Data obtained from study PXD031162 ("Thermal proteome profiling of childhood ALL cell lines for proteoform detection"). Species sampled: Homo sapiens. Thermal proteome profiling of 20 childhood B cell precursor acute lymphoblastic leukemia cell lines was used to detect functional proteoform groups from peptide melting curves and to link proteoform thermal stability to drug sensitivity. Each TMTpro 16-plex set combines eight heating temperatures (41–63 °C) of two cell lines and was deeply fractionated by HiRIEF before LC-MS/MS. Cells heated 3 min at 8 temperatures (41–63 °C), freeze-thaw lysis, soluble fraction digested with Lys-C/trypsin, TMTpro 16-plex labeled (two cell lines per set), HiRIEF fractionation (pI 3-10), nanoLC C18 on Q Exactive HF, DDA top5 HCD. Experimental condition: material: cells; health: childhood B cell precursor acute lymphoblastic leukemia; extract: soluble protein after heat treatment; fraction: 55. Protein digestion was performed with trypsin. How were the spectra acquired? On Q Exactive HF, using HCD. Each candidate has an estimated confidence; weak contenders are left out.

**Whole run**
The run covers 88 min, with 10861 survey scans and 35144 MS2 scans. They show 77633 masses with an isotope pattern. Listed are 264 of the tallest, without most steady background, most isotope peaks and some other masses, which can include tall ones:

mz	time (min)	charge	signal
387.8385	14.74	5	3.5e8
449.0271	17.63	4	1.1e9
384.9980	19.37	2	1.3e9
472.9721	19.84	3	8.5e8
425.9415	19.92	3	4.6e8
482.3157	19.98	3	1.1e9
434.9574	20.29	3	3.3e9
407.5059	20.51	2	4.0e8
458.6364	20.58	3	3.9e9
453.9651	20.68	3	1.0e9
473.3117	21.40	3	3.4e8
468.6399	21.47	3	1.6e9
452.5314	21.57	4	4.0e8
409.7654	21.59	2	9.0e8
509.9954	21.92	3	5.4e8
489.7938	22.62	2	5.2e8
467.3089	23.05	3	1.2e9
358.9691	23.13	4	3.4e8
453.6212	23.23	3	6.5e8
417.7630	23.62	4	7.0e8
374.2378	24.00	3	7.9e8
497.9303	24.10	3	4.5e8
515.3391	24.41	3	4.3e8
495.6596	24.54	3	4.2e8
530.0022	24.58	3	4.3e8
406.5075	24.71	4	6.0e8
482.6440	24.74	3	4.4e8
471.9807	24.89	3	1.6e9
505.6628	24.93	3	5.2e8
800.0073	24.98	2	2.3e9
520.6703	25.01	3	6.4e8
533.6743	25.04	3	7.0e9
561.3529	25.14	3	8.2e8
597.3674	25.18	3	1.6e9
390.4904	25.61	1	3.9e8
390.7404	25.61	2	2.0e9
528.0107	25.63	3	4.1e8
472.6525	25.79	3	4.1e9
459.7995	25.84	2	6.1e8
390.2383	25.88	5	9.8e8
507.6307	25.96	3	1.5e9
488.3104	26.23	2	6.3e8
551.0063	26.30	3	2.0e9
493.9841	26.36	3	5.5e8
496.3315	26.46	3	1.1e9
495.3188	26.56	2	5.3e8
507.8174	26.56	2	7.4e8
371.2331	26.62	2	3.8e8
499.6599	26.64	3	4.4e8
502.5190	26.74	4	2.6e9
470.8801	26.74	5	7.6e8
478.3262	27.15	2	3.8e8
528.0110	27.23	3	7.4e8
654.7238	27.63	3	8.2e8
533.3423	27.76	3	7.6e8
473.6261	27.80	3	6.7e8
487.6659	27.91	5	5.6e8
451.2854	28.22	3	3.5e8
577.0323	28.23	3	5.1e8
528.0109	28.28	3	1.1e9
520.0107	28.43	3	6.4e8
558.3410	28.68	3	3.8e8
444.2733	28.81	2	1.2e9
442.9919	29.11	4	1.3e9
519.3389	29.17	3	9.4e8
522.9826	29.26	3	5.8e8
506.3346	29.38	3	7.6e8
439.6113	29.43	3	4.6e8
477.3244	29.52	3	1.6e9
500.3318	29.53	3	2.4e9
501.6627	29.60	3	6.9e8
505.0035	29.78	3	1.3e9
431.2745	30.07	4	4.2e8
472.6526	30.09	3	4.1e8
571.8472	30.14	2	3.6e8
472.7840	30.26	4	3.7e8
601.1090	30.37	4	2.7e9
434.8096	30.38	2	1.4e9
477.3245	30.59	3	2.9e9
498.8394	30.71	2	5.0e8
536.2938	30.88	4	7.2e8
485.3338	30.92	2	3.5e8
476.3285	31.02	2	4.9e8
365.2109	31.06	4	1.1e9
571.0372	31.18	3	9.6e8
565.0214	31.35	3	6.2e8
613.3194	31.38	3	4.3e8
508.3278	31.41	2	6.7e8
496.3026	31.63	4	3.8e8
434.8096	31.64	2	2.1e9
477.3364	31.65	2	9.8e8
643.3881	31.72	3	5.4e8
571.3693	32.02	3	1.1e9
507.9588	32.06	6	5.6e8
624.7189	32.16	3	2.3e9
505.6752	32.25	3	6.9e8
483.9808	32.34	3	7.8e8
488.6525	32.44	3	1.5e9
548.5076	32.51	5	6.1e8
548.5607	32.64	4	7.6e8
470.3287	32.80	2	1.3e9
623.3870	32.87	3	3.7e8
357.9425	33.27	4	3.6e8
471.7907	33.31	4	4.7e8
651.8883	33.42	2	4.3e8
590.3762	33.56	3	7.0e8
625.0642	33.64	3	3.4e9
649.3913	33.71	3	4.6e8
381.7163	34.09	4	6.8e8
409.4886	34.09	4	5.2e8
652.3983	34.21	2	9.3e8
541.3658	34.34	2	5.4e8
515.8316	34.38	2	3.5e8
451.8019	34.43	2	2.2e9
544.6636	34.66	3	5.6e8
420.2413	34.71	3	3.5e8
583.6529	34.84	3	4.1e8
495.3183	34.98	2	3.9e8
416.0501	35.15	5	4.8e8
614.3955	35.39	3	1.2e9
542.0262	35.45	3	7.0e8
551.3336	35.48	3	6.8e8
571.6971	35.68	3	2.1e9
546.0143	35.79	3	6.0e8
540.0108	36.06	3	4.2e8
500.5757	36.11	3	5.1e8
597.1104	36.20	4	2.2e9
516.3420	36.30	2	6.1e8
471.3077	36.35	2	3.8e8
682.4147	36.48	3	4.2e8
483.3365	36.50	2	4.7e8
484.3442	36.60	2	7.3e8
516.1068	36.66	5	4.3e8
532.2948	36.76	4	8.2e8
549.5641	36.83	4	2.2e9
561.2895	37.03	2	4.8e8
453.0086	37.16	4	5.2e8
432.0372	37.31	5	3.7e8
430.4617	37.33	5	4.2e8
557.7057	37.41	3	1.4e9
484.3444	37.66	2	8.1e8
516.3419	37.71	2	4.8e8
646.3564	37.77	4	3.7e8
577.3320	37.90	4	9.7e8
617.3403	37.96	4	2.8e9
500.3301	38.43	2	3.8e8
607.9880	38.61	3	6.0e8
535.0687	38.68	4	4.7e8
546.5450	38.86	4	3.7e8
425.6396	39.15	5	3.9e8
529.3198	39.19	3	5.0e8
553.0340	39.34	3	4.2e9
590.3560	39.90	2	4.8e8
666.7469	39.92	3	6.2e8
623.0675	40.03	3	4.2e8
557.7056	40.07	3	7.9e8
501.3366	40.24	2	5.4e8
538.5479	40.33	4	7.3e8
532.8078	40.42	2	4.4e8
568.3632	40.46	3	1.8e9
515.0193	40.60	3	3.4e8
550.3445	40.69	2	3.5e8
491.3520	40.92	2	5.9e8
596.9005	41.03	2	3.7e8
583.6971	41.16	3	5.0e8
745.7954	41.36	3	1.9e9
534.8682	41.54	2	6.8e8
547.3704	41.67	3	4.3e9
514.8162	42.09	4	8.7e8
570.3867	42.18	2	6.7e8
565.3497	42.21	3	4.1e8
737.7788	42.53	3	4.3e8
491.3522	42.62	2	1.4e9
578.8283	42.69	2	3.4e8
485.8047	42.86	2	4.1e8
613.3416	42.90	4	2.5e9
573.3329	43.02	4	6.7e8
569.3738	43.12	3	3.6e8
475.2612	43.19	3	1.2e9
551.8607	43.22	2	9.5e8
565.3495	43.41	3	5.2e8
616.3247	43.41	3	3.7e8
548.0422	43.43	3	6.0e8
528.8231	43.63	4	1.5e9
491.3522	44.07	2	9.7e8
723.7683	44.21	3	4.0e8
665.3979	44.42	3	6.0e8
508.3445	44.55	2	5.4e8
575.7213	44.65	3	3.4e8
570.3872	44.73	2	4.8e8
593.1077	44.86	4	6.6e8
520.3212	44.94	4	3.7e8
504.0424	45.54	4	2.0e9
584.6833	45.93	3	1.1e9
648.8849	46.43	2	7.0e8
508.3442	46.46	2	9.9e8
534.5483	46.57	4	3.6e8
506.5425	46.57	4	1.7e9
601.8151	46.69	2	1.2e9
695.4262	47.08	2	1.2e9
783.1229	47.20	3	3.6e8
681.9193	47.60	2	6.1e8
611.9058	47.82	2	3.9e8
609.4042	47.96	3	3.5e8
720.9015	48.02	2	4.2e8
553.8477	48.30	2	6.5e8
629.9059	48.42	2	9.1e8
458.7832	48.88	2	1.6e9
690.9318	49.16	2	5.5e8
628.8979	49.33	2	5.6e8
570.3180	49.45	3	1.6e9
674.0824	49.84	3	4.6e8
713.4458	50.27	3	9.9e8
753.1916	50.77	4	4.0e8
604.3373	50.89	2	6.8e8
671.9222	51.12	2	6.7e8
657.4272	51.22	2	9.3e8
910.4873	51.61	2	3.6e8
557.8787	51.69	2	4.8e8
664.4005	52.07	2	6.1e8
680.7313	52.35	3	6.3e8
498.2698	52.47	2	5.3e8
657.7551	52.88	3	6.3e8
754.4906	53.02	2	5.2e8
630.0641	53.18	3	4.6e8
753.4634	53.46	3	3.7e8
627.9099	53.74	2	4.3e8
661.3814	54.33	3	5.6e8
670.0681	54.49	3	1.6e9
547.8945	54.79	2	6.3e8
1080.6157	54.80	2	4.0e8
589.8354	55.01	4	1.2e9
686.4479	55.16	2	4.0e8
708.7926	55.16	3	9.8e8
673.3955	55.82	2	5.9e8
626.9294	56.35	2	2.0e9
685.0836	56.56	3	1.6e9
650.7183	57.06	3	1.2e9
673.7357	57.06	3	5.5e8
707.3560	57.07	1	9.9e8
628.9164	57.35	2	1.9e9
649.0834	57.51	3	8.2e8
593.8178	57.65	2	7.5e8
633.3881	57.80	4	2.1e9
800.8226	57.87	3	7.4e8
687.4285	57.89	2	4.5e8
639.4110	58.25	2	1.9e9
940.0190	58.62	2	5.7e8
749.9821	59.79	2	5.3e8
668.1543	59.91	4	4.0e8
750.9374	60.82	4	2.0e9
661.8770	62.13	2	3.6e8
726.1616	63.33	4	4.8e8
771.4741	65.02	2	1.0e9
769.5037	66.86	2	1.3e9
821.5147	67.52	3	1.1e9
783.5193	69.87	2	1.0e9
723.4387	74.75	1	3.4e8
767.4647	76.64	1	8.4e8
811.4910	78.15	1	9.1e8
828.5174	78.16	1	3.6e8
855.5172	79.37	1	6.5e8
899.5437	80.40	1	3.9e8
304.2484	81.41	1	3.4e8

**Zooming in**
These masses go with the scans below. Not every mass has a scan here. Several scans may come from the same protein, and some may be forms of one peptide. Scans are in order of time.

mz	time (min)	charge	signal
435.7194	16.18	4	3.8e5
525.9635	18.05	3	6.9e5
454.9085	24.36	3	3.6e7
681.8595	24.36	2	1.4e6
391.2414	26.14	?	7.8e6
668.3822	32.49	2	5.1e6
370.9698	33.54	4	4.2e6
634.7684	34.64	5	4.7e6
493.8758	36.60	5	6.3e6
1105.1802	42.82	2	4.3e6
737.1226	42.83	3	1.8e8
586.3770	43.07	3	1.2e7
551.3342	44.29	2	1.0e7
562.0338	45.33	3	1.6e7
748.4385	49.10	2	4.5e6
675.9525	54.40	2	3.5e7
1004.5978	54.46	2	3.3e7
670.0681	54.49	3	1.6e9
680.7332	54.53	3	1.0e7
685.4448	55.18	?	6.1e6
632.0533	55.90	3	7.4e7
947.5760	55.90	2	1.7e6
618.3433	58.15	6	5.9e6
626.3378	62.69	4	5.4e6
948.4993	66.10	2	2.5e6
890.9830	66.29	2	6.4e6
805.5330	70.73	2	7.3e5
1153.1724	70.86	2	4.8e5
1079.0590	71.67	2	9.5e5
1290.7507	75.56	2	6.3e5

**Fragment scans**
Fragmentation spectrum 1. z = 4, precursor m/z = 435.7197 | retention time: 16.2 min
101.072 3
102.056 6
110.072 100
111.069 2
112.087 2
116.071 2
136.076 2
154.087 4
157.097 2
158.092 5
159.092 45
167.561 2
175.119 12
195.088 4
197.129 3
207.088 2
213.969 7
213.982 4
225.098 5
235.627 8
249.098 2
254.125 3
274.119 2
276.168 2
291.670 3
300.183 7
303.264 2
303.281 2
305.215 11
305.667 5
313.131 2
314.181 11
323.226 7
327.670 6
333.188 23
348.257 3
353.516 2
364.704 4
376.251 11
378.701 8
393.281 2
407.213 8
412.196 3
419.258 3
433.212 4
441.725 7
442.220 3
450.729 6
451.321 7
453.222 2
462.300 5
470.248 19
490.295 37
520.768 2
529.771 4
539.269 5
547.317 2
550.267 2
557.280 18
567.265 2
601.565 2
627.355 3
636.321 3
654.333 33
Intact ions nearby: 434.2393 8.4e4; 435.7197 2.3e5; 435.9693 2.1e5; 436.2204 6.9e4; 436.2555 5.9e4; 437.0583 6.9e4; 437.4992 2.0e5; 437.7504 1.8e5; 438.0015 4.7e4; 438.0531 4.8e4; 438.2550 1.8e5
Interpretation: [+304.2071]-ANHEGSWPSHGTR
ID confidence: 0.99
Source protein: AT-rich interactive domain-containing protein 1A (ARID1A, O14497)
Peaks accounted for: E immonium = 102.056, H immonium = 110.072, R-NH3 immonium = 112.087, y1-NH3 = 158.092, W immonium = 159.092, y1 = 175.119, internal HG = 195.088, internal SH-H2O = 207.088, internal SH = 225.098, y4++ = 235.627, internal SW = 274.119, y2 = 276.168, tag ion = 305.215, b3-NH3++ = 305.667, b3++ = 314.181, y6++ = 327.670, y3 = 333.188, a1 = 348.257, b1 = 376.251, b4++ = 378.701, b5++ = 407.213, y7-NH3++ = 412.196, b6-H2O++ = 441.725, b6-NH3++ = 442.220, b6++ = 450.729, y4-NH3 = 453.222, a2 = 462.300, y4 = 470.248, b2 = 490.295, y5-H2O = 539.269, y5 = 557.280, b3 = 627.355, y6-H2O = 636.321, y6 = 654.333

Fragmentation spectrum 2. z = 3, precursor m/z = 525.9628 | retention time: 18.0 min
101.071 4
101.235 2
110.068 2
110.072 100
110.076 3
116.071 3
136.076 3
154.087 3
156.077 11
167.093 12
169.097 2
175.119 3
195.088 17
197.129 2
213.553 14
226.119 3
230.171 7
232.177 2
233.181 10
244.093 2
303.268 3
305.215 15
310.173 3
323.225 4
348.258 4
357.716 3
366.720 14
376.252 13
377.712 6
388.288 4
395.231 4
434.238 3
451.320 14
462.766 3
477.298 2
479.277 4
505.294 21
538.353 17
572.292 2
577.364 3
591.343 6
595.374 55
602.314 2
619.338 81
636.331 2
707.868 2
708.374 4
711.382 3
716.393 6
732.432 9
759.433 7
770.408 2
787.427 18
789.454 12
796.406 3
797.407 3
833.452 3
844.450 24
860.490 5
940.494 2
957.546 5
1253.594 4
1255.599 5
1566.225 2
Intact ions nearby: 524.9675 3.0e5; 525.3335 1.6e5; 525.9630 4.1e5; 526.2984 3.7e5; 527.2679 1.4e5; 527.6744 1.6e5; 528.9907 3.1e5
Interpretation: [+304.2071]-AENPAGHGSK[+304.2071]
ID confidence: 0.99
Source protein: Polymerase delta-interacting protein 2 (POLDIP2, Q9Y2S7)
Peaks accounted for: H immonium = 110.072, internal GH-CO = 167.093, internal PA = 169.097, internal GH = 195.088, internal PAG = 226.119, internal EN = 244.093, tag ion = 305.215, a1 = 348.258, y4-H2O++ = 357.716, y4++ = 366.720, b1 = 376.252, y5++ = 395.231, y1 = 451.320, a2 = 477.298, y7++ = 479.277, b2 = 505.294, y2 = 538.353, y3-H2O = 577.364, a3 = 591.343, y3 = 595.374, b3-NH3 = 602.314, b3 = 619.338, b4 = 716.393, y4 = 732.432, a5 = 759.433, b5-NH3 = 770.408, b5 = 787.427, y5 = 789.454, b6 = 844.450, y6 = 860.490, y7 = 957.546

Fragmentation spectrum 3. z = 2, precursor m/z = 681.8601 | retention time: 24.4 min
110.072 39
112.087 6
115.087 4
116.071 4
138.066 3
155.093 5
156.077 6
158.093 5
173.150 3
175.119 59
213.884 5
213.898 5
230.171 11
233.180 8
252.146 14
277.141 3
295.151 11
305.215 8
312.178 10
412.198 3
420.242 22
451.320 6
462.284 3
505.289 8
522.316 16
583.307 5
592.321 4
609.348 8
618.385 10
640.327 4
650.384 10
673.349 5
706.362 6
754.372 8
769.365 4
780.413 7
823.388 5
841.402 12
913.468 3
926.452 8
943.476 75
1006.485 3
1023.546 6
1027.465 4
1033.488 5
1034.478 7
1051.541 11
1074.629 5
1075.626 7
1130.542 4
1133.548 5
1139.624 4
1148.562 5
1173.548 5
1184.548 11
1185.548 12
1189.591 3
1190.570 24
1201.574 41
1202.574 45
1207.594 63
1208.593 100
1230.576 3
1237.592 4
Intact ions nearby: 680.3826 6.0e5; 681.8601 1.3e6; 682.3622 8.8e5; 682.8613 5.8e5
Interpretation: [+304.2071]-DYGNSPLHR
ID confidence: 0.99
Source protein: Polypyrimidine tract-binding protein 1 (PTBP1, P26599)
Peaks accounted for: H immonium = 110.072, R-NH3 immonium = 112.087, y1-NH3 = 158.093, y1 = 175.119, y2-NH3 = 295.151, tag ion = 305.215, y2 = 312.178, b1 = 420.242, y4-NH3 = 505.289, y4 = 522.316, b2 = 583.307, y5-NH3 = 592.321, y5 = 609.348, b3 = 640.327, prec-NH3++ = 673.349, y6-NH3 = 706.362, b4 = 754.372, y7 = 780.413, b5-H2O = 823.388, b5 = 841.402, y8-NH3 = 926.452, y8 = 943.476, a7 = 1023.546, b7 = 1051.541

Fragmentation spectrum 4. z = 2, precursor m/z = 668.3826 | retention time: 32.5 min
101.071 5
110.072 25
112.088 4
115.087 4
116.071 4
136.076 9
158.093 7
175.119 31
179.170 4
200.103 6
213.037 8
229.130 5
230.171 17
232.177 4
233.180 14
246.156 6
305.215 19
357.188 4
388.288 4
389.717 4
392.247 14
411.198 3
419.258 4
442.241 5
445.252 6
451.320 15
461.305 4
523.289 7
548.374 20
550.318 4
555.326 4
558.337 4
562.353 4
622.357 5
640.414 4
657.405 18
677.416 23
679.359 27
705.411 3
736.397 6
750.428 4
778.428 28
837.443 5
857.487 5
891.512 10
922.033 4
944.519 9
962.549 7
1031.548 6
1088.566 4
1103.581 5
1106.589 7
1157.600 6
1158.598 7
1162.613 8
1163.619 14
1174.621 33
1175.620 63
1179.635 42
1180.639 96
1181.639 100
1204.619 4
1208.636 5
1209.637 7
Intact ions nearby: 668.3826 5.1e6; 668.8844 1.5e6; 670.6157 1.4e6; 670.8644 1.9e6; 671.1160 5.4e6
Interpretation: [+304.2071]-SSAEVIAQAR
ID confidence: 0.99
Source protein: Dihydropyrimidinase-related protein 2 (DPYSL2, Q16555)
Peaks accounted for: Q immonium = 101.071, R-NH3 immonium = 112.088, y1-NH3 = 158.093, y1 = 175.119, y2-NH3 = 229.130, y2 = 246.156, tag ion = 305.215, y3-NH3 = 357.188, b1 = 392.247, y4 = 445.252, b3 = 550.318, y5 = 558.337, y6 = 657.405, b4 = 679.359, a5 = 750.428, b5 = 778.428, y8 = 857.487, b6 = 891.512, y9 = 944.519, b7 = 962.549

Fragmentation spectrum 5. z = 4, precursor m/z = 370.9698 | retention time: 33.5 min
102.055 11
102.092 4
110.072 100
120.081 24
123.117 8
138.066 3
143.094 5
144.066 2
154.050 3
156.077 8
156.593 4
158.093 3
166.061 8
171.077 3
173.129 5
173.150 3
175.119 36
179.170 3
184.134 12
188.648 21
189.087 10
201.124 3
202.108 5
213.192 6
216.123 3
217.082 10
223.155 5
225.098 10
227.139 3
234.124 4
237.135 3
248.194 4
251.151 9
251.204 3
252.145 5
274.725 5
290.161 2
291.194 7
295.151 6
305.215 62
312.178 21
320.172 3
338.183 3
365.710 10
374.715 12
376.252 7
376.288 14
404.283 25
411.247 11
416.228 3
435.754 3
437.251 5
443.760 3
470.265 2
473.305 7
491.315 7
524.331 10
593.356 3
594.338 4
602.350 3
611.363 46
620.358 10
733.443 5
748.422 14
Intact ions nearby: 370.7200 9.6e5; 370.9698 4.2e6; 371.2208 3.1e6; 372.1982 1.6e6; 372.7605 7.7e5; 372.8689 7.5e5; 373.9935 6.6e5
Interpretation: [+304.2071]-VSEIHSLVHR
ID confidence: 0.99
Source protein: Rho GTPase-activating protein 26 (ARHGAP26, Q9UNA1)
Peaks accounted for: E immonium = 102.055, H immonium = 110.072, y2++ = 156.593, y1-NH3 = 158.093, internal SL-CO = 173.129, y1 = 175.119, internal SE-CO = 189.087, internal SL = 201.124, internal SE = 217.082, internal IH-CO = 223.155, internal HS = 225.098, internal VH = 237.135, internal IH = 251.151, y2-NH3 = 295.151, tag ion = 305.215, y2 = 312.178, internal IHS-H2O = 320.172, internal IHS = 338.183, y6-H2O++ = 365.710, y6++ = 374.715, a1 = 376.288, b1 = 404.283, y3 = 411.247, b5++ = 435.754, internal HSLV = 437.251, b6-H2O++ = 470.265, b2-H2O = 473.305, b2 = 491.315, y4 = 524.331, y5-H2O = 593.356, y5-NH3 = 594.338, b3-H2O = 602.350, y5 = 611.363, b3 = 620.358, b4 = 733.443, y6 = 748.422

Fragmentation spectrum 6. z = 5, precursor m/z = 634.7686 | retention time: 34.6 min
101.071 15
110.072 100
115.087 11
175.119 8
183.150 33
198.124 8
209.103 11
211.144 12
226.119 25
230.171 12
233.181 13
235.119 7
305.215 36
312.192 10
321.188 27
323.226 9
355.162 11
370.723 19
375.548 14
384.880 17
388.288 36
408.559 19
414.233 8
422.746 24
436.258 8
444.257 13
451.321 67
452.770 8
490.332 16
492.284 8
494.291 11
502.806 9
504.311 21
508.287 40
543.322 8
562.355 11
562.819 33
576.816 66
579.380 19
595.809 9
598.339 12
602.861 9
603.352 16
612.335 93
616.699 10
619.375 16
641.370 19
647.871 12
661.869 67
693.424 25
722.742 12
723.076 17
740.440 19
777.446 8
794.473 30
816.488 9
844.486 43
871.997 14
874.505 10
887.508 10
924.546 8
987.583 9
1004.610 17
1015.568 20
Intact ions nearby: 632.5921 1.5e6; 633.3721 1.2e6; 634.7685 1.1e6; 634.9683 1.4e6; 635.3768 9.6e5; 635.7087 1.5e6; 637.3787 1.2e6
Interpretation: [+304.2071]-AQHVFQHAVPQEGK[+304.2071]PITNQK[+304.2071]
ID confidence: 0.99
Source protein: Bleomycin hydrolase (BLMH, Q13867)
Peaks accounted for: Q immonium = 101.071, H immonium = 110.072, internal PI-CO = 183.150, internal PQ-CO = 198.124, internal HA = 209.103, internal PI = 211.144, internal PQ = 226.119, tag ion = 305.215, internal PIT = 312.192, b3++ = 321.188, internal PQE = 355.162, b4++ = 370.723, b7+++ = 384.880, b8+++ = 408.559, b5++ = 444.257, y1 = 451.321, internal GK[+304.2071] = 490.332, y6-NH3++ = 494.291, y6++ = 502.806, b2 = 504.311, b6++ = 508.287, y2-NH3 = 562.355, b7++ = 576.816, y2 = 579.380, b8++ = 612.335, y11+++ = 616.699, internal EGK[+304.2071] = 619.375, b3 = 641.370, b9++ = 661.869, y3 = 693.424, b14+++ = 722.742, b14+++ 13C = 723.076, b4 = 740.440, y4-NH3 = 777.446, y4 = 794.473, internal PQEGK[+304.2071] = 844.486, b5 = 887.508, y11++ = 924.546, y6-NH3 = 987.583, y6 = 1004.610, b6 = 1015.568

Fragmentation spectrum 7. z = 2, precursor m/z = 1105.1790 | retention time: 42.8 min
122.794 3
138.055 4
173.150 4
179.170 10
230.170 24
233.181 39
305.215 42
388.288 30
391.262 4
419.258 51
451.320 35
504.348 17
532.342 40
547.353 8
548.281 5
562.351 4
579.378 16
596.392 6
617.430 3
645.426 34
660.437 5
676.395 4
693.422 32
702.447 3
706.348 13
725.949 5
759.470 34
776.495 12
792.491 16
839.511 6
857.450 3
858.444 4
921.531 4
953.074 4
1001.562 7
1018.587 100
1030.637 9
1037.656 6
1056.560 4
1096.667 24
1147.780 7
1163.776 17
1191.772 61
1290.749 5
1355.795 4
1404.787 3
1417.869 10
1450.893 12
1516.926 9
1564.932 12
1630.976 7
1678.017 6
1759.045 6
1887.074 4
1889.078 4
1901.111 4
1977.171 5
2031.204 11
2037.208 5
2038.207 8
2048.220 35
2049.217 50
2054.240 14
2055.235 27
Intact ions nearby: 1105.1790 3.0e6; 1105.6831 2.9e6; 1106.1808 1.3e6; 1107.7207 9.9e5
Interpretation: [+304.2071]-NILNK[+304.2071]PEVNQK[+304.2071]
ID confidence: 0.99
Source protein: Kinesin-like protein KIF11 (KIF11, P52732)
Peaks accounted for: tag ion = 305.215, a1 = 391.262, b1 = 419.258, y1 = 451.320, a2 = 504.348, b2 = 532.342, internal NK[+304.2071] = 547.353, y2-NH3 = 562.351, y2 = 579.378, b5++ = 596.392, a3 = 617.430, b3 = 645.426, internal LNK[+304.2071] = 660.437, y3-NH3 = 676.395, y3 = 693.422, y7++ = 725.949, b4 = 759.470, y4 = 792.491, y9++ = 839.511, y5 = 921.531, y6-NH3 = 1001.562, y6 = 1018.587, prec-NH3++ = 1096.667, a5 = 1163.776, b5 = 1191.772, b7 = 1417.869, y7 = 1450.893, b8 = 1516.926, y8 = 1564.932, b9 = 1630.976, y9 = 1678.017, b10 = 1759.045

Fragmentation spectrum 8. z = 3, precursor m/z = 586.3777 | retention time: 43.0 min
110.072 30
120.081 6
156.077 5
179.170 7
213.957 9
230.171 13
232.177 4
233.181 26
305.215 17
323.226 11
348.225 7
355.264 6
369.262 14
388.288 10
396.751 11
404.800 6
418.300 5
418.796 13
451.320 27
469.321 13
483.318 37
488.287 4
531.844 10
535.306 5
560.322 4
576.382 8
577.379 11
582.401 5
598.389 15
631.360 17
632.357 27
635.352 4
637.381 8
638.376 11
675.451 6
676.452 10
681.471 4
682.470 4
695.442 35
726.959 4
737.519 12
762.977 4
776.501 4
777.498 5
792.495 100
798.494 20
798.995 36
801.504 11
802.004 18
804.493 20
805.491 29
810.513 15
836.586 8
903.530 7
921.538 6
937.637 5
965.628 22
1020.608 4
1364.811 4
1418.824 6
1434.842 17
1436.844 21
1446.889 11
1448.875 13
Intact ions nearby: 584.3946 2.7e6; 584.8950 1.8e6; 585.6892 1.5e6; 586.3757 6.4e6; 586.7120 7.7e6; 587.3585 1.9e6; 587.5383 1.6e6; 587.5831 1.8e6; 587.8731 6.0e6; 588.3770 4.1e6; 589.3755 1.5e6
Interpretation: [+304.2071]-K[+304.2071]VEPPFK[+304.2071]
ID confidence: 0.99
Source protein: Ribosomal protein S6 kinase beta-1 (RPS6KB1, P23443)
Peaks accounted for: F immonium = 120.081, tag ion = 305.215, y3++ = 348.225, b1++ = 369.262, y4++ = 396.751, b2++ = 418.796, y1 = 451.320, b3++ = 483.318, b4++ = 531.844, y2 = 598.389, y3 = 695.442, b1 = 737.519, y4 = 792.495, b2 = 836.586, y5-H2O = 903.530, y5 = 921.538, a3 = 937.637, b3 = 965.628, y6 = 1020.608

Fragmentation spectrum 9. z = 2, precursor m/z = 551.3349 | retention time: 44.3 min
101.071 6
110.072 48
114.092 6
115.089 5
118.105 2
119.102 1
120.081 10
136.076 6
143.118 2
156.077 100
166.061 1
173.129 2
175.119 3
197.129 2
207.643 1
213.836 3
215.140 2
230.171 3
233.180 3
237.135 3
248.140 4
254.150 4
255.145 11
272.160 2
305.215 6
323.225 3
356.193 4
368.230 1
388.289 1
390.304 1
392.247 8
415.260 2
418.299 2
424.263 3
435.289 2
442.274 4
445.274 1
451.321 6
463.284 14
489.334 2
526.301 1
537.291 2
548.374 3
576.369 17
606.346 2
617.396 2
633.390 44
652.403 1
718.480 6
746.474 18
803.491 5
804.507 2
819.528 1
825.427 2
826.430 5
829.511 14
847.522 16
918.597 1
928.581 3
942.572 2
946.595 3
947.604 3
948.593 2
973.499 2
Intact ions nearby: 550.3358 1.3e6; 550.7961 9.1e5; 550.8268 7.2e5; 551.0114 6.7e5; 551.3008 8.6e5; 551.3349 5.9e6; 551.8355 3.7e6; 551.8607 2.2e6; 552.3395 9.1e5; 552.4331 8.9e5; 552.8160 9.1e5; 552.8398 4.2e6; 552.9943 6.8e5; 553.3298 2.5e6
Interpretation: [+304.2071]-SALGITVH
ID confidence: 0.99
Source protein: Kelch-like ECH-associated protein 1 (KEAP1, Q14145)
Peaks accounted for: H immonium = 110.072, y1 = 156.077, internal IT-H2O = 197.129, internal IT = 215.140, y2-H2O = 237.135, internal GIT-H2O = 254.150, y2 = 255.145, internal GIT = 272.160, tag ion = 305.215, y3 = 356.193, b1 = 392.247, a2 = 435.289, b2-H2O = 445.274, b2 = 463.284, y5 = 526.301, a3 = 548.374, b3 = 576.369, b4 = 633.390, a5 = 718.480, b5 = 746.474, a6 = 819.528, b6-H2O = 829.511, b6 = 847.522, a7 = 918.597, b7-H2O = 928.581, b7 = 946.595, b7 13C = 947.604

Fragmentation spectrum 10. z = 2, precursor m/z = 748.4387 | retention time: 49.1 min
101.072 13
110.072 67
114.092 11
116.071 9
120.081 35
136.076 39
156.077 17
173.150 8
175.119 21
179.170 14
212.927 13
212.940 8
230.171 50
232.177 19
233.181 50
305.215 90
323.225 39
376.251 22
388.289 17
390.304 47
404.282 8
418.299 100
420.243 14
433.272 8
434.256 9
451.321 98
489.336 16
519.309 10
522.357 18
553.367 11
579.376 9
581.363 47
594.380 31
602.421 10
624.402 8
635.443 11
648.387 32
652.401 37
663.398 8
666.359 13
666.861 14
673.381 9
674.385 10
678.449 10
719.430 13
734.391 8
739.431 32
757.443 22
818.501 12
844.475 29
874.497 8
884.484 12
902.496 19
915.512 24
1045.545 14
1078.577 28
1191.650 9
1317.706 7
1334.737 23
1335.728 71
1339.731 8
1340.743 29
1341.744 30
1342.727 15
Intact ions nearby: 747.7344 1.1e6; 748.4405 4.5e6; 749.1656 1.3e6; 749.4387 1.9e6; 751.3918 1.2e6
Interpretation: [+304.2071]-LYASYE[+14.0157]K[+304.2071]
ID confidence: 0.90
Source protein: Ribonucleoside-diphosphate reductase large subunit (RRM1, P23921)
Peaks accounted for: Y immonium = 136.076, tag ion = 305.215, a1 = 390.304, b1 = 418.299, y1 = 451.321, a2 = 553.367, b2 = 581.363, y2 = 594.380, a3 = 624.402, b3 = 652.401, b4 = 739.431, y3 = 757.443, y4 = 844.475, a5 = 874.497, b5-H2O = 884.484, b5 = 902.496, y5 = 915.512, b6 = 1045.545, y6 = 1078.577

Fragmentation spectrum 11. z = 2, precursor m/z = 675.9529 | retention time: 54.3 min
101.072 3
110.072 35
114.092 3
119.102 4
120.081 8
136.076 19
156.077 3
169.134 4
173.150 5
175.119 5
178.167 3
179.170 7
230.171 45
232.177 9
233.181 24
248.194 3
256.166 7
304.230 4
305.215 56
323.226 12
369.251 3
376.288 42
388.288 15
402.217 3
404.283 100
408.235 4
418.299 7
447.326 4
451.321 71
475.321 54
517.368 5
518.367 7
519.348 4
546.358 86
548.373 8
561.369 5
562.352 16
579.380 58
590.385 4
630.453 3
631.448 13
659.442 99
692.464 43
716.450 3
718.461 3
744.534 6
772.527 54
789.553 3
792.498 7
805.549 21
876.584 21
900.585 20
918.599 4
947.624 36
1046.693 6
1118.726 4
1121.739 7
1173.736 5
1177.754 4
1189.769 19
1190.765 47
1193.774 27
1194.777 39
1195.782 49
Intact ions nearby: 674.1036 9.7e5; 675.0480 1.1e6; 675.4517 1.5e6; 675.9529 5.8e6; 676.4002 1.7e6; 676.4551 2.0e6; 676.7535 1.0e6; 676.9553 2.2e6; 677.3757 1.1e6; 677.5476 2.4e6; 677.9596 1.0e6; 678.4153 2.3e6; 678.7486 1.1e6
Interpretation: [+304.2071]-VAALIQK[+304.2071]
ID confidence: 0.95
Source protein: Bleomycin hydrolase (BLMH, Q13867) (or a close relative)
Peaks accounted for: Q immonium = 101.072, internal AAL = 256.166, tag ion = 305.215, internal AALI = 369.251, a1 = 376.288, b1 = 404.283, a2 = 447.326, y1 = 451.321, b2 = 475.321, a3 = 518.367, b3 = 546.358, y2-H2O = 561.369, y2-NH3 = 562.352, y2 = 579.380, a4 = 631.448, b4 = 659.442, y3 = 692.464, a5 = 744.534, b5 = 772.527, y4 = 805.549, y5 = 876.584, b6 = 900.585, y6 = 947.624

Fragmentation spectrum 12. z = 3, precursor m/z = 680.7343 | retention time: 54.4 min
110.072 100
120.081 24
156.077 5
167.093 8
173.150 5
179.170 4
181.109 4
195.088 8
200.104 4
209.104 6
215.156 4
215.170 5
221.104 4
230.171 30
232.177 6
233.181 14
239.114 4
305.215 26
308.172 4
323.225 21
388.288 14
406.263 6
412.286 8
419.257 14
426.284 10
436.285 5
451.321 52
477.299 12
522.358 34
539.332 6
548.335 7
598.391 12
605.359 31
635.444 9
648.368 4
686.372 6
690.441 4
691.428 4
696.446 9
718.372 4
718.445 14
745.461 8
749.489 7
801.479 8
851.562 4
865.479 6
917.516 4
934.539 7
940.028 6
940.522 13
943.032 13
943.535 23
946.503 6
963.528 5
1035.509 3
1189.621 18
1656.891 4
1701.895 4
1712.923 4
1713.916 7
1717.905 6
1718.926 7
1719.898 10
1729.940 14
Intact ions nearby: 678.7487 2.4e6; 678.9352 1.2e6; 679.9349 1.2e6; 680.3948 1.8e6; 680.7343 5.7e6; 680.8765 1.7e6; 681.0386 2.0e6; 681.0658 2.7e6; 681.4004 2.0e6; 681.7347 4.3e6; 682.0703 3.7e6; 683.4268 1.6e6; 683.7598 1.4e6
Interpretation: [+304.2071]-NK[+304.2071]PEW[+31.9898]FFK[+304.2071]
ID confidence: 0.90
Source protein: Glutathione S-transferase omega-1 (GSTO1, P78417)
Peaks accounted for: F immonium = 120.081, tag ion = 305.215, b1 = 419.257, b2++ = 426.284, y1 = 451.321, b4++ = 539.332, y2 = 598.391, b5++ = 648.368, y3 = 745.461, b2 = 851.562, y4-NH3 = 946.503, y4 = 963.528, y6 = 1189.621

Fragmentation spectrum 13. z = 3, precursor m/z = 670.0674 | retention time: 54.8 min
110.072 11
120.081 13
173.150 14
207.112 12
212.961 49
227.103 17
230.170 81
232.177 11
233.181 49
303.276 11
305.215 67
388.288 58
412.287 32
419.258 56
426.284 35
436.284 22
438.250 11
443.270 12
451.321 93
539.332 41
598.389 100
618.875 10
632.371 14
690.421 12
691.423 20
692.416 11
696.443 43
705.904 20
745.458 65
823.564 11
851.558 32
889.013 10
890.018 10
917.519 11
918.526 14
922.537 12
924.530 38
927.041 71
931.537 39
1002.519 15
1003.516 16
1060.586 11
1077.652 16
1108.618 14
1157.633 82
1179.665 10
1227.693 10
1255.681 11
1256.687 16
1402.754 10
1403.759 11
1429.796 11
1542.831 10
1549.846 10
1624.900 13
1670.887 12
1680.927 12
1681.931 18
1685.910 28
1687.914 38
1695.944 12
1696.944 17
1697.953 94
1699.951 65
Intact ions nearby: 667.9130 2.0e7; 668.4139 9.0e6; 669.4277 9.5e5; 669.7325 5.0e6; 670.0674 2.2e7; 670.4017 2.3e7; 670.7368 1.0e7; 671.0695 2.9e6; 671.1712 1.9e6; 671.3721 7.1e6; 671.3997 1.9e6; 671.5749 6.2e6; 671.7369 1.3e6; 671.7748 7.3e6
Compared with scan 12, this peptide measures about 32.00 Da lighter. The peaks in common include that scan's b1, b2, b2++, b4++, y1, y2 and y3. Moved by the same mass, divided by the ion's charge: scan 12's b5++ to 632.371, y4 to 931.537, y6 to 1157.633.
Interpretation: [+304.2071]-NK[+304.2071]PEWFFK[+304.2071]
ID confidence: 0.99
Source protein: Glutathione S-transferase omega-1 (GSTO1, P78417)
Peaks accounted for: F immonium = 120.081, tag ion = 305.215, b1 = 419.258, b2++ = 426.284, y1 = 451.321, b4++ = 539.332, y2 = 598.389, b5++ = 632.371, b6++ = 705.904, y3 = 745.458, a2 = 823.564, b2 = 851.558, y4 = 931.537, y5 = 1060.586, b4 = 1077.652, y6 = 1157.633

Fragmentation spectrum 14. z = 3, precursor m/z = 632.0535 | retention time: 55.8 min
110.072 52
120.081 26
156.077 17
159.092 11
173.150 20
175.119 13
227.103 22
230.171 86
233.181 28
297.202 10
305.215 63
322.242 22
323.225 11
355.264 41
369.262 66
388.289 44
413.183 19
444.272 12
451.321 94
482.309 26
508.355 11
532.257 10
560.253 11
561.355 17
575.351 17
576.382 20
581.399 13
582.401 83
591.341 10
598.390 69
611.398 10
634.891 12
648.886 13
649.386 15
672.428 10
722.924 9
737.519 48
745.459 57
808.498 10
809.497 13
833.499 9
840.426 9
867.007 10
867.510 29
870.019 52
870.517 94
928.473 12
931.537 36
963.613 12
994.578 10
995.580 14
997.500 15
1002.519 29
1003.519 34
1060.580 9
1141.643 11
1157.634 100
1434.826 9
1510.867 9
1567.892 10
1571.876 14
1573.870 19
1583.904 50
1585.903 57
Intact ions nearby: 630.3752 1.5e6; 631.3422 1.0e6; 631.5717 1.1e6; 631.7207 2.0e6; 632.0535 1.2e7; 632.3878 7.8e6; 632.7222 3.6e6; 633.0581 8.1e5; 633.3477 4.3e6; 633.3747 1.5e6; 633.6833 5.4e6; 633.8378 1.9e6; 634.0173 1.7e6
Compared with scan 13, the neutral mass is about 114.04 Da lighter. Shared peaks include that scan's y1, y2, y3, y4, y5 and y6. Shifted by that mass, divided by the ion's charge: scan 13's b2 to 737.519 (b1 here), b2++ to 369.262 (b1++ here), b4 to 963.613 (b3 here), b4++ to 482.309 (b3++ here), b5++ to 575.351 (b4++ here).
Interpretation: [+304.2071]-K[+304.2071]PEWFFK[+304.2071]
ID confidence: 0.99
Source protein: Glutathione S-transferase omega-1 (GSTO1, P78417)
Peaks accounted for: F immonium = 120.081, W immonium = 159.092, tag ion = 305.215, b1++ = 369.262, internal PEW = 413.183, y1 = 451.321, b3++ = 482.309, internal PEWF = 560.253, b4++ = 575.351, y2 = 598.390, b5++ = 648.886, b5++ 13C = 649.386, b1 = 737.519, y3 = 745.459, y4 = 931.537, b3 = 963.613, y5 = 1060.580, y6 = 1157.634

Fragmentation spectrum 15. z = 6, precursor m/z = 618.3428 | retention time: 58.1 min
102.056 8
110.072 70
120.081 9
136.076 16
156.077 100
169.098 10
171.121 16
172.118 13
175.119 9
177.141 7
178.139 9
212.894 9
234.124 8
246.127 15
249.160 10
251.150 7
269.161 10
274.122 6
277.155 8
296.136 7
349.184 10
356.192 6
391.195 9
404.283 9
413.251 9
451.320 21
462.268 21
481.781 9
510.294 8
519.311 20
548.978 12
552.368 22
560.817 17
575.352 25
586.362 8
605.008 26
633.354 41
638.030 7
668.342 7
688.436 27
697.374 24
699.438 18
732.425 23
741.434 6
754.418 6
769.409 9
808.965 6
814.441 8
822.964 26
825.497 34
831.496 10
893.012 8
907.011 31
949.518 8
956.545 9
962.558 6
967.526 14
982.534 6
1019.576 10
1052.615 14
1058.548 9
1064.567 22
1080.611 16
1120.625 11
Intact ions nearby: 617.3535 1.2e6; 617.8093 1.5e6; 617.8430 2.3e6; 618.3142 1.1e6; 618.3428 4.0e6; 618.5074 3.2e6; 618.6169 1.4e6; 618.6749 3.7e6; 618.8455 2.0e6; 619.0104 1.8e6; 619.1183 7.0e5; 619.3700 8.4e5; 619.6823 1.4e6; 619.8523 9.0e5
Interpretation: [+304.2071]-VDNVVLHRPFYPAVEGTLC[+57.0215]LTGHHLILSSR
ID confidence: 0.99
Source protein: Myotubularin-related protein 9 (MTMR9, Q96QG7)
Peaks accounted for: E immonium = 102.056, H immonium = 110.072, F immonium = 120.081, Y immonium = 136.076, internal PA = 169.098, y1 = 175.119, internal LC[+57.0215]-CO = 246.127, internal LH = 251.150, internal LC[+57.0215] = 274.122, internal TGH = 296.136, y3 = 349.184, b1 = 404.283, y7++ = 413.251, y4 = 462.268, y8++ = 481.781, y9++ = 510.294, b2 = 519.311, b11+++ = 548.978, y10++ = 560.817, y5 = 575.352, b13+++ = 605.008, b3 = 633.354, b14+++ = 638.030, y6 = 688.436, y12++ = 697.374, b4 = 732.425, b10++ = 741.434, b11++ = 822.964, y7 = 825.497, b5 = 831.496, b13++ = 907.011, b14++ = 956.545, y8 = 962.558, y18++ = 982.534, y9 = 1019.576, y10 = 1120.625

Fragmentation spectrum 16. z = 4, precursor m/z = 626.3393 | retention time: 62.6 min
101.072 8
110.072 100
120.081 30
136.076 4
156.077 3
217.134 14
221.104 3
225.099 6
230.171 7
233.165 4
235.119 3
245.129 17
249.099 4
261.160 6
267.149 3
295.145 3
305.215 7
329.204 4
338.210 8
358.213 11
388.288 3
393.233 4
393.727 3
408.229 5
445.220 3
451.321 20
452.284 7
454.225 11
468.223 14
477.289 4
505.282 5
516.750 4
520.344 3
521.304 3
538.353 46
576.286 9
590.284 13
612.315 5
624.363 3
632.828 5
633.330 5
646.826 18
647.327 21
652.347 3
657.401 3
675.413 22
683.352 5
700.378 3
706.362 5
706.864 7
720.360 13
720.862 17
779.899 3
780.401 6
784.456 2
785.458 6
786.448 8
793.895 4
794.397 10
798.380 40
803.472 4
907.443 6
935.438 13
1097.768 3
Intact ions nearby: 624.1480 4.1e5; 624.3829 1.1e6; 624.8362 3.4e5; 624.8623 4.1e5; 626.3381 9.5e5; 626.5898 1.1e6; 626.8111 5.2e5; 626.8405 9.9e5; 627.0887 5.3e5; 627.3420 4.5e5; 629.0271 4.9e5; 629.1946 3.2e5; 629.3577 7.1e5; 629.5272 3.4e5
Interpretation: [+304.2071]-FC[+57.0215]ADHPFLFFIQHSK[+304.2071]
ID confidence: 0.99
Source protein: Serpin B6 (SERPINB6, P35237)
Peaks accounted for: Q immonium = 101.072, H immonium = 110.072, F immonium = 120.081, internal PF-CO = 217.134, internal HS = 225.099, internal FL-CO = 233.165, internal HP = 235.119, internal PF = 245.129, internal FL = 261.160, internal FF-CO = 267.149, internal FF = 295.145, tag ion = 305.215, y3-H2O++ = 329.204, y3++ = 338.210, internal PFL = 358.213, y4-H2O++ = 393.233, y4-NH3++ = 393.727, internal FLF = 408.229, y1 = 451.321, b1 = 452.284, b5++ = 468.223, internal PFLF = 505.282, b6++ = 516.750, y2-H2O = 520.344, y2 = 538.353, b7++ = 590.284, b2 = 612.315, b8++ = 646.826, b8++ 13C = 647.327, internal PFLFF = 652.347, y3-H2O = 657.401, y3 = 675.413, b3 = 683.352, b9++ = 720.360, b9++ 13C = 720.862, y10++ = 784.456, y4-H2O = 785.458, y4-NH3 = 786.448, b10++ = 793.895, b4 = 798.380, y4 = 803.472, a5 = 907.443, b5 = 935.438

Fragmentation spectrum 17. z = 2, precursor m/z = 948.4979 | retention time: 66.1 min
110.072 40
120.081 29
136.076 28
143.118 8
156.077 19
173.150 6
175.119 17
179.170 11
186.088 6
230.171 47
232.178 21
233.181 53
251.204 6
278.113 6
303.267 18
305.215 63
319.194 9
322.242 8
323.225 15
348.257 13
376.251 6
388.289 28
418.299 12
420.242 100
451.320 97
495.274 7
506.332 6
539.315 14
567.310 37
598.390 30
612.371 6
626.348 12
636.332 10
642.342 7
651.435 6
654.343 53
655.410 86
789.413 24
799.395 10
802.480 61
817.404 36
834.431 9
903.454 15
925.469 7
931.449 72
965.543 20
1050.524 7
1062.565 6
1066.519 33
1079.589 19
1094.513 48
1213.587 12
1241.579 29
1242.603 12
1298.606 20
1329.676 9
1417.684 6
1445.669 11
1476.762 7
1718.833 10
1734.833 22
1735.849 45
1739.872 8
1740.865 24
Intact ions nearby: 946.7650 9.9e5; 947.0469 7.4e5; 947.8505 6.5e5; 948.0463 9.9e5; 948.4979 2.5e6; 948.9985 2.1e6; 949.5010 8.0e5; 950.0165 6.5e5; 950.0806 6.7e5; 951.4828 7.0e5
Interpretation: [+304.2071]-DFSYNYFGFK[+304.2071]
ID confidence: 0.99
Source protein: Ribonucleoside-diphosphate reductase large subunit (RRM1, P23921)
Peaks accounted for: F immonium = 120.081, Y immonium = 136.076, internal YN = 278.113, tag ion = 305.215, b1 = 420.242, y1 = 451.320, a2 = 539.315, b2 = 567.310, y2 = 598.390, a3 = 626.348, b3-H2O = 636.332, b3 = 654.343, y3 = 655.410, a4 = 789.413, b4-H2O = 799.395, y4 = 802.480, b4 = 817.404, a5 = 903.454, b5 = 931.449, y5 = 965.543, y6-NH3 = 1062.565, a6 = 1066.519, y6 = 1079.589, b6 = 1094.513, a7 = 1213.587, b7 = 1241.579, b8 = 1298.606, y8 = 1329.676, a9 = 1417.684, b9 = 1445.669, y9 = 1476.762

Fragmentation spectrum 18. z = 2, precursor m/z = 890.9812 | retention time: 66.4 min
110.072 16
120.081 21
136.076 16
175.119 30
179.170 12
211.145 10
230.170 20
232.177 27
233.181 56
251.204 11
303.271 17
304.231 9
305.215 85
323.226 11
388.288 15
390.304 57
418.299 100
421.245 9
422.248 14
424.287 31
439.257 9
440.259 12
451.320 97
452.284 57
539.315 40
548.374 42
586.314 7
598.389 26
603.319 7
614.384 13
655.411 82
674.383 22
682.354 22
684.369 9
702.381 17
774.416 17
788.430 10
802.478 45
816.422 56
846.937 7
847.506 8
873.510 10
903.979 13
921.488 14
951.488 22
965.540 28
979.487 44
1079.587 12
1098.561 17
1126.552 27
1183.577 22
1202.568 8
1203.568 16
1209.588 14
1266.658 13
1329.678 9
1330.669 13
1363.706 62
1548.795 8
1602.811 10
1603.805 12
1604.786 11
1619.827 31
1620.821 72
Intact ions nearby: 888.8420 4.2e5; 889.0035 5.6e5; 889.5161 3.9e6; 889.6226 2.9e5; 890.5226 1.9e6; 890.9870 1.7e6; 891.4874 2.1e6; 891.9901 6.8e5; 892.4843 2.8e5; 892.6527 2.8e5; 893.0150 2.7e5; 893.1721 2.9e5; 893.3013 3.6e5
Compared with scan 17, this peptide measures about 115.03 Da lighter. The peaks in common include that scan's y1, y2, y3, y4, y5, y6 and y8. Moved by the same mass: scan 17's b2 to 452.284 (b1 here), b3 to 539.315 (b2 here), b4 to 702.381 (b3 here), b5 to 816.422 (b4 here), b6 to 979.487 (b5 here).
Interpretation: [+304.2071]-FSYNYFGFK[+304.2071]
ID confidence: 0.99
Source protein: Ribonucleoside-diphosphate reductase large subunit (RRM1, P23921)
Peaks accounted for: F immonium = 120.081, Y immonium = 136.076, tag ion = 305.215, a1 = 424.287, y1 = 451.320, b1 = 452.284, b2 = 539.315, y2 = 598.389, y3 = 655.411, a3 = 674.383, b3-H2O = 684.369, b3 = 702.381, a4 = 788.430, y4 = 802.478, b4 = 816.422, a5 = 951.488, y5 = 965.540, b5 = 979.487, y6 = 1079.587, a6 = 1098.561, b6 = 1126.552, b7 = 1183.577, y8 = 1329.678

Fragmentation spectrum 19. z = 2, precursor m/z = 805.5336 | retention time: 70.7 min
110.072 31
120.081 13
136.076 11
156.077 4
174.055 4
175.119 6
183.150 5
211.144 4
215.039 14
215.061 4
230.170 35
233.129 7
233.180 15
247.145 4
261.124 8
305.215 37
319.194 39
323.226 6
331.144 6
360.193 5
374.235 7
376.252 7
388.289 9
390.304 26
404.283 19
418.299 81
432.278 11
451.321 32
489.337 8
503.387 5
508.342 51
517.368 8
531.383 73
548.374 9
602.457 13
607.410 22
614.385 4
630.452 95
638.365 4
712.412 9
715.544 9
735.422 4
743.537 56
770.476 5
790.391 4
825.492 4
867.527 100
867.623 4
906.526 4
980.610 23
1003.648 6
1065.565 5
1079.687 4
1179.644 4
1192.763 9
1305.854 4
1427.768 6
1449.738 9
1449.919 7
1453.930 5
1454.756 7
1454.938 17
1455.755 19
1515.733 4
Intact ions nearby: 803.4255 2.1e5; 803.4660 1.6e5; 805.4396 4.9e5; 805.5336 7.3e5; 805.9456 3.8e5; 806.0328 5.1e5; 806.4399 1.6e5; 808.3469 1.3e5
Interpretation: [+304.2071]-ILVLPYVGK[+304.2071]
ID confidence: 0.99
Source protein: Serpin B6 (SERPINB6, P35237)
Peaks accounted for: Y immonium = 136.076, internal LP-CO = 183.150, internal LP = 211.144, internal PY-CO = 233.129, internal PY = 261.124, tag ion = 305.215, internal PYV = 360.193, a1 = 390.304, b1 = 418.299, y1 = 451.321, a2 = 503.387, y2 = 508.342, b2 = 531.383, a3 = 602.457, y3 = 607.410, b3 = 630.452, a4 = 715.544, b4 = 743.537, y4 = 770.476, y5 = 867.527, y6 = 980.610, b6 = 1003.648, y7 = 1079.687, y8 = 1192.763

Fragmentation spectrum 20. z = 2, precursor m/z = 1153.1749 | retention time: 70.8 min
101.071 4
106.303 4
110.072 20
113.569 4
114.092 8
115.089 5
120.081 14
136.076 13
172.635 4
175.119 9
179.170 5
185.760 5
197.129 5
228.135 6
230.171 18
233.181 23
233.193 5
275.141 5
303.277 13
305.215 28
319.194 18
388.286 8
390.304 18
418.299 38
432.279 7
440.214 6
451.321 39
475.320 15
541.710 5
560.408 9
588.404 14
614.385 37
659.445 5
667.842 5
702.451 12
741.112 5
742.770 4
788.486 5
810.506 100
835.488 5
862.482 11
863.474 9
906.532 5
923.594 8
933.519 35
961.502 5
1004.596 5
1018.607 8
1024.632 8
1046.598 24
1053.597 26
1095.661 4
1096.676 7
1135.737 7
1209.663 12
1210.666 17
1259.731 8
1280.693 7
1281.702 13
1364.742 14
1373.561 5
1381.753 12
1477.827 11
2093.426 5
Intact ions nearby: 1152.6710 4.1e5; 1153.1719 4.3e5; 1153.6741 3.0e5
Interpretation: [+304.2071]-LGLNC[+57.0215]AIYATIPVYK[+304.2071] picked at isotope +1
ID confidence: 0.99
Source protein: Cleavage and polyadenylation specificity factor subunit 2 (CPSF2, Q9P2I0)
Peaks accounted for: Y immonium = 136.076, internal PV = 197.129, internal LN = 228.135, tag ion = 305.215, a1 = 390.304, b1 = 418.299, y1 = 451.321, b2 = 475.320, a3 = 560.408, b3 = 588.404, y2 = 614.385, b4 = 702.451, y4 = 810.506, b5 = 862.482, y5 = 923.594, b6 = 933.519, a7 = 1018.607, y6 = 1024.632, b7 = 1046.598, y7 = 1095.661, b8 = 1209.663, b8 13C = 1210.666, b9 = 1280.693, b9 13C = 1281.702, b10-NH3 = 1364.742, b10 = 1381.753, b11-NH3 = 1477.827

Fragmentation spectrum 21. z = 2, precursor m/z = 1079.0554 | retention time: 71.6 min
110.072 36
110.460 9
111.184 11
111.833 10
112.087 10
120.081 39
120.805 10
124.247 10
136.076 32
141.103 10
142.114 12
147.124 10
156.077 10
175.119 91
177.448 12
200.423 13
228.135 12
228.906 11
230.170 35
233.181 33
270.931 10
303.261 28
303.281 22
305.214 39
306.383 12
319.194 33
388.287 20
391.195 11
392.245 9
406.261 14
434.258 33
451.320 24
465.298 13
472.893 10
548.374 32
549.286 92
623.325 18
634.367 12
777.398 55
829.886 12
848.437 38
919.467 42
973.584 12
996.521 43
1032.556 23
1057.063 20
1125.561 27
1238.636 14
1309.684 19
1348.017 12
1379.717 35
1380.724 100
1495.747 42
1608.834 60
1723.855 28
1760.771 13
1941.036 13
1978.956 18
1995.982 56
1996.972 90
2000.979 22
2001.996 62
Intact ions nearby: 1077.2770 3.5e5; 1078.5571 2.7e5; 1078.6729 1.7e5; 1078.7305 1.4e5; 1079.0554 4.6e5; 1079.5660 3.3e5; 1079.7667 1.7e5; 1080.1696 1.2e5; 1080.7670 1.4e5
Interpretation: [+304.2071]-EDIDAAIETYN[+0.9840]LLSER
ID confidence: 0.80
Source protein: Ribonucleoside-diphosphate reductase large subunit (RRM1, P23921), if the peptide is right
Peaks accounted for: R-NH3 immonium = 112.087, Y immonium = 136.076, y1 = 175.119, tag ion = 305.214, y3 = 391.195, a1 = 406.261, b1 = 434.258, b2 = 549.286, a3 = 634.367, b4 = 777.398, b5 = 848.437, b6 = 919.467, y8 = 996.521, b7 = 1032.556, y9 = 1125.561, y10 = 1238.636, y11 = 1309.684, y12 = 1380.724, y13 = 1495.747, y14 = 1608.834, y15 = 1723.855

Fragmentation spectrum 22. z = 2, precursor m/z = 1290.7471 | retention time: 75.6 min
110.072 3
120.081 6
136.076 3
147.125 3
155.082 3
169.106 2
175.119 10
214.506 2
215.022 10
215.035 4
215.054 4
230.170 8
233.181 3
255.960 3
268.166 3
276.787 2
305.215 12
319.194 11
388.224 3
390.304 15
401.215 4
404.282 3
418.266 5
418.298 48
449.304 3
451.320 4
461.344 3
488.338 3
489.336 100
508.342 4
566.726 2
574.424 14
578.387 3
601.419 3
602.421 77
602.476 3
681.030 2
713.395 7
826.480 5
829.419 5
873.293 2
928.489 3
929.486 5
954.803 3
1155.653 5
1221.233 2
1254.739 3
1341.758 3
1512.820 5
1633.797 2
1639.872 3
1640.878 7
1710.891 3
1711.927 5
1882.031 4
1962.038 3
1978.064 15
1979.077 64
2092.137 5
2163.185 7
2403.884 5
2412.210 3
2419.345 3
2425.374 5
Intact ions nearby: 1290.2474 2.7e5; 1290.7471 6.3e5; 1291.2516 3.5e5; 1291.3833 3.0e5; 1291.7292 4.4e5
Interpretation: [+304.2071]-IAIPGLAGAGNSVLLVSN[+0.9840]LNPER
ID confidence: 0.30
Other contenders: [+304.2071]-IAIPGLAGAGNSVLLVSNLN[+0.9840]PER (0.05)
Source protein: Polypyrimidine tract-binding protein 1 (PTBP1, P26599), if the peptide is right
Peaks accounted for, assuming the first: internal PG = 155.082, y1 = 175.119, internal IPG = 268.166, a1 = 390.304, y3 = 401.215, b1 = 418.298, a2 = 461.344, b2 = 489.336, a3 = 574.424, b3 = 602.421, y8 = 929.486, y10 = 1155.653, y11 = 1254.739, y12 = 1341.758, y14 = 1512.820, y16 = 1640.878, y17 = 1711.927, y19 = 1882.031, y20-NH3 = 1962.038, y20 = 1979.077, y21 = 2092.137, y22 = 2163.185

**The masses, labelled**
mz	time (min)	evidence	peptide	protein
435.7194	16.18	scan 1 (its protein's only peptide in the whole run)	[+304.2071]-ANHEGSWPSHGTR	ARID1A (rests on one peptide)
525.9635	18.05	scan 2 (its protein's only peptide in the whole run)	[+304.2071]-AENPAGHGSK[+304.2071]	POLDIP2 (rests on one peptide)
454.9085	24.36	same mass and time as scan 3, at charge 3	[+304.2071]-DYGNSPLHR	PTBP1
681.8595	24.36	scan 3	[+304.2071]-DYGNSPLHR	PTBP1
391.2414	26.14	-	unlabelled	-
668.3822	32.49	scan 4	[+304.2071]-SSAEVIAQAR	DPYSL2
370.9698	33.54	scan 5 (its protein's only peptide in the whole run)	[+304.2071]-VSEIHSLVHR	ARHGAP26 (rests on one peptide)
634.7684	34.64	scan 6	[+304.2071]-AQHVFQHAVPQEGK[+304.2071]PITNQK[+304.2071]	BLMH
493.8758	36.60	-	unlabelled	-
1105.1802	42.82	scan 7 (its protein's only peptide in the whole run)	[+304.2071]-NILNK[+304.2071]PEVNQK[+304.2071]	KIF11 (rests on one peptide)
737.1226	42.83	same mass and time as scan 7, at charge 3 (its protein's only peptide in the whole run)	[+304.2071]-NILNK[+304.2071]PEVNQK[+304.2071]	KIF11 (rests on one peptide)
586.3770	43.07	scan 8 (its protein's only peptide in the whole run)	[+304.2071]-K[+304.2071]VEPPFK[+304.2071]	RPS6KB1 (rests on one peptide)
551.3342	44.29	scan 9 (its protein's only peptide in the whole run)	[+304.2071]-SALGITVH	KEAP1 (rests on one peptide)
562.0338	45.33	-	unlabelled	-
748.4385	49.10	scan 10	[+304.2071]-LYASYE[+14.0157]K[+304.2071]	RRM1
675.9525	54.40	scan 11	[+304.2071]-VAALIQK[+304.2071]	BLMH (or a close relative)
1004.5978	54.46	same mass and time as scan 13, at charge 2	[+304.2071]-NK[+304.2071]PEWFFK[+304.2071]	GSTO1
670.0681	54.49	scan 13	[+304.2071]-NK[+304.2071]PEWFFK[+304.2071]	GSTO1
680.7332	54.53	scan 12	[+304.2071]-NK[+304.2071]PEW[+31.9898]FFK[+304.2071]	GSTO1
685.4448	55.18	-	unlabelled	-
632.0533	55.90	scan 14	[+304.2071]-K[+304.2071]PEWFFK[+304.2071]	GSTO1
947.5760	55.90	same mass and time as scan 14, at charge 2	[+304.2071]-K[+304.2071]PEWFFK[+304.2071]	GSTO1
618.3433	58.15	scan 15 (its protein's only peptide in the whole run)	[+304.2071]-VDNVVLHRPFYPAVEGTLC[+57.0215]LTGHHLILSSR	MTMR9 (rests on one peptide)
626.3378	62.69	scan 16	[+304.2071]-FC[+57.0215]ADHPFLFFIQHSK[+304.2071]	SERPINB6
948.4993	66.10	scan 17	[+304.2071]-DFSYNYFGFK[+304.2071]	RRM1
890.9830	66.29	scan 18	[+304.2071]-FSYNYFGFK[+304.2071]	RRM1
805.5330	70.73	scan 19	[+304.2071]-ILVLPYVGK[+304.2071]	SERPINB6
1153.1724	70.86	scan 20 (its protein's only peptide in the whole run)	[+304.2071]-LGLNC[+57.0215]AIYATIPVYK[+304.2071] picked at isotope +1	CPSF2 (rests on one peptide)
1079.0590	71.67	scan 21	[+304.2071]-EDIDAAIETYN[+0.9840]LLSER (uncertain)	RRM1, if the peptide is right
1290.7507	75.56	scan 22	[+304.2071]-IAIPGLAGAGNSVLLVSN[+0.9840]LNPER (only a guess)	PTBP1, if the peptide is right

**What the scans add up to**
- Scans 6 and 11: 2 peptides of Bleomycin hydrolase (BLMH, Q13867). These scans cover residues 11-17 and 49-68 of its 455 residues. 1 of the peptides could also come from a close relative.
- Scans 10, 17 and 18: 3 peptides of Ribonucleoside-diphosphate reductase large subunit (RRM1, P23921). These scans cover residues 140-149 and 370-376 of its 792 residues. Scan 21 may belong here too.
- Scans 12, 13 and 14: 2 peptides of Glutathione S-transferase omega-1 (GSTO1, P78417). These scans cover residues 58-65 of its 241 residues.
- Scans 16 and 19: 2 peptides of Serpin B6 (SERPINB6, P35237). These scans cover residues 218-226 and 349-363 of its 376 residues.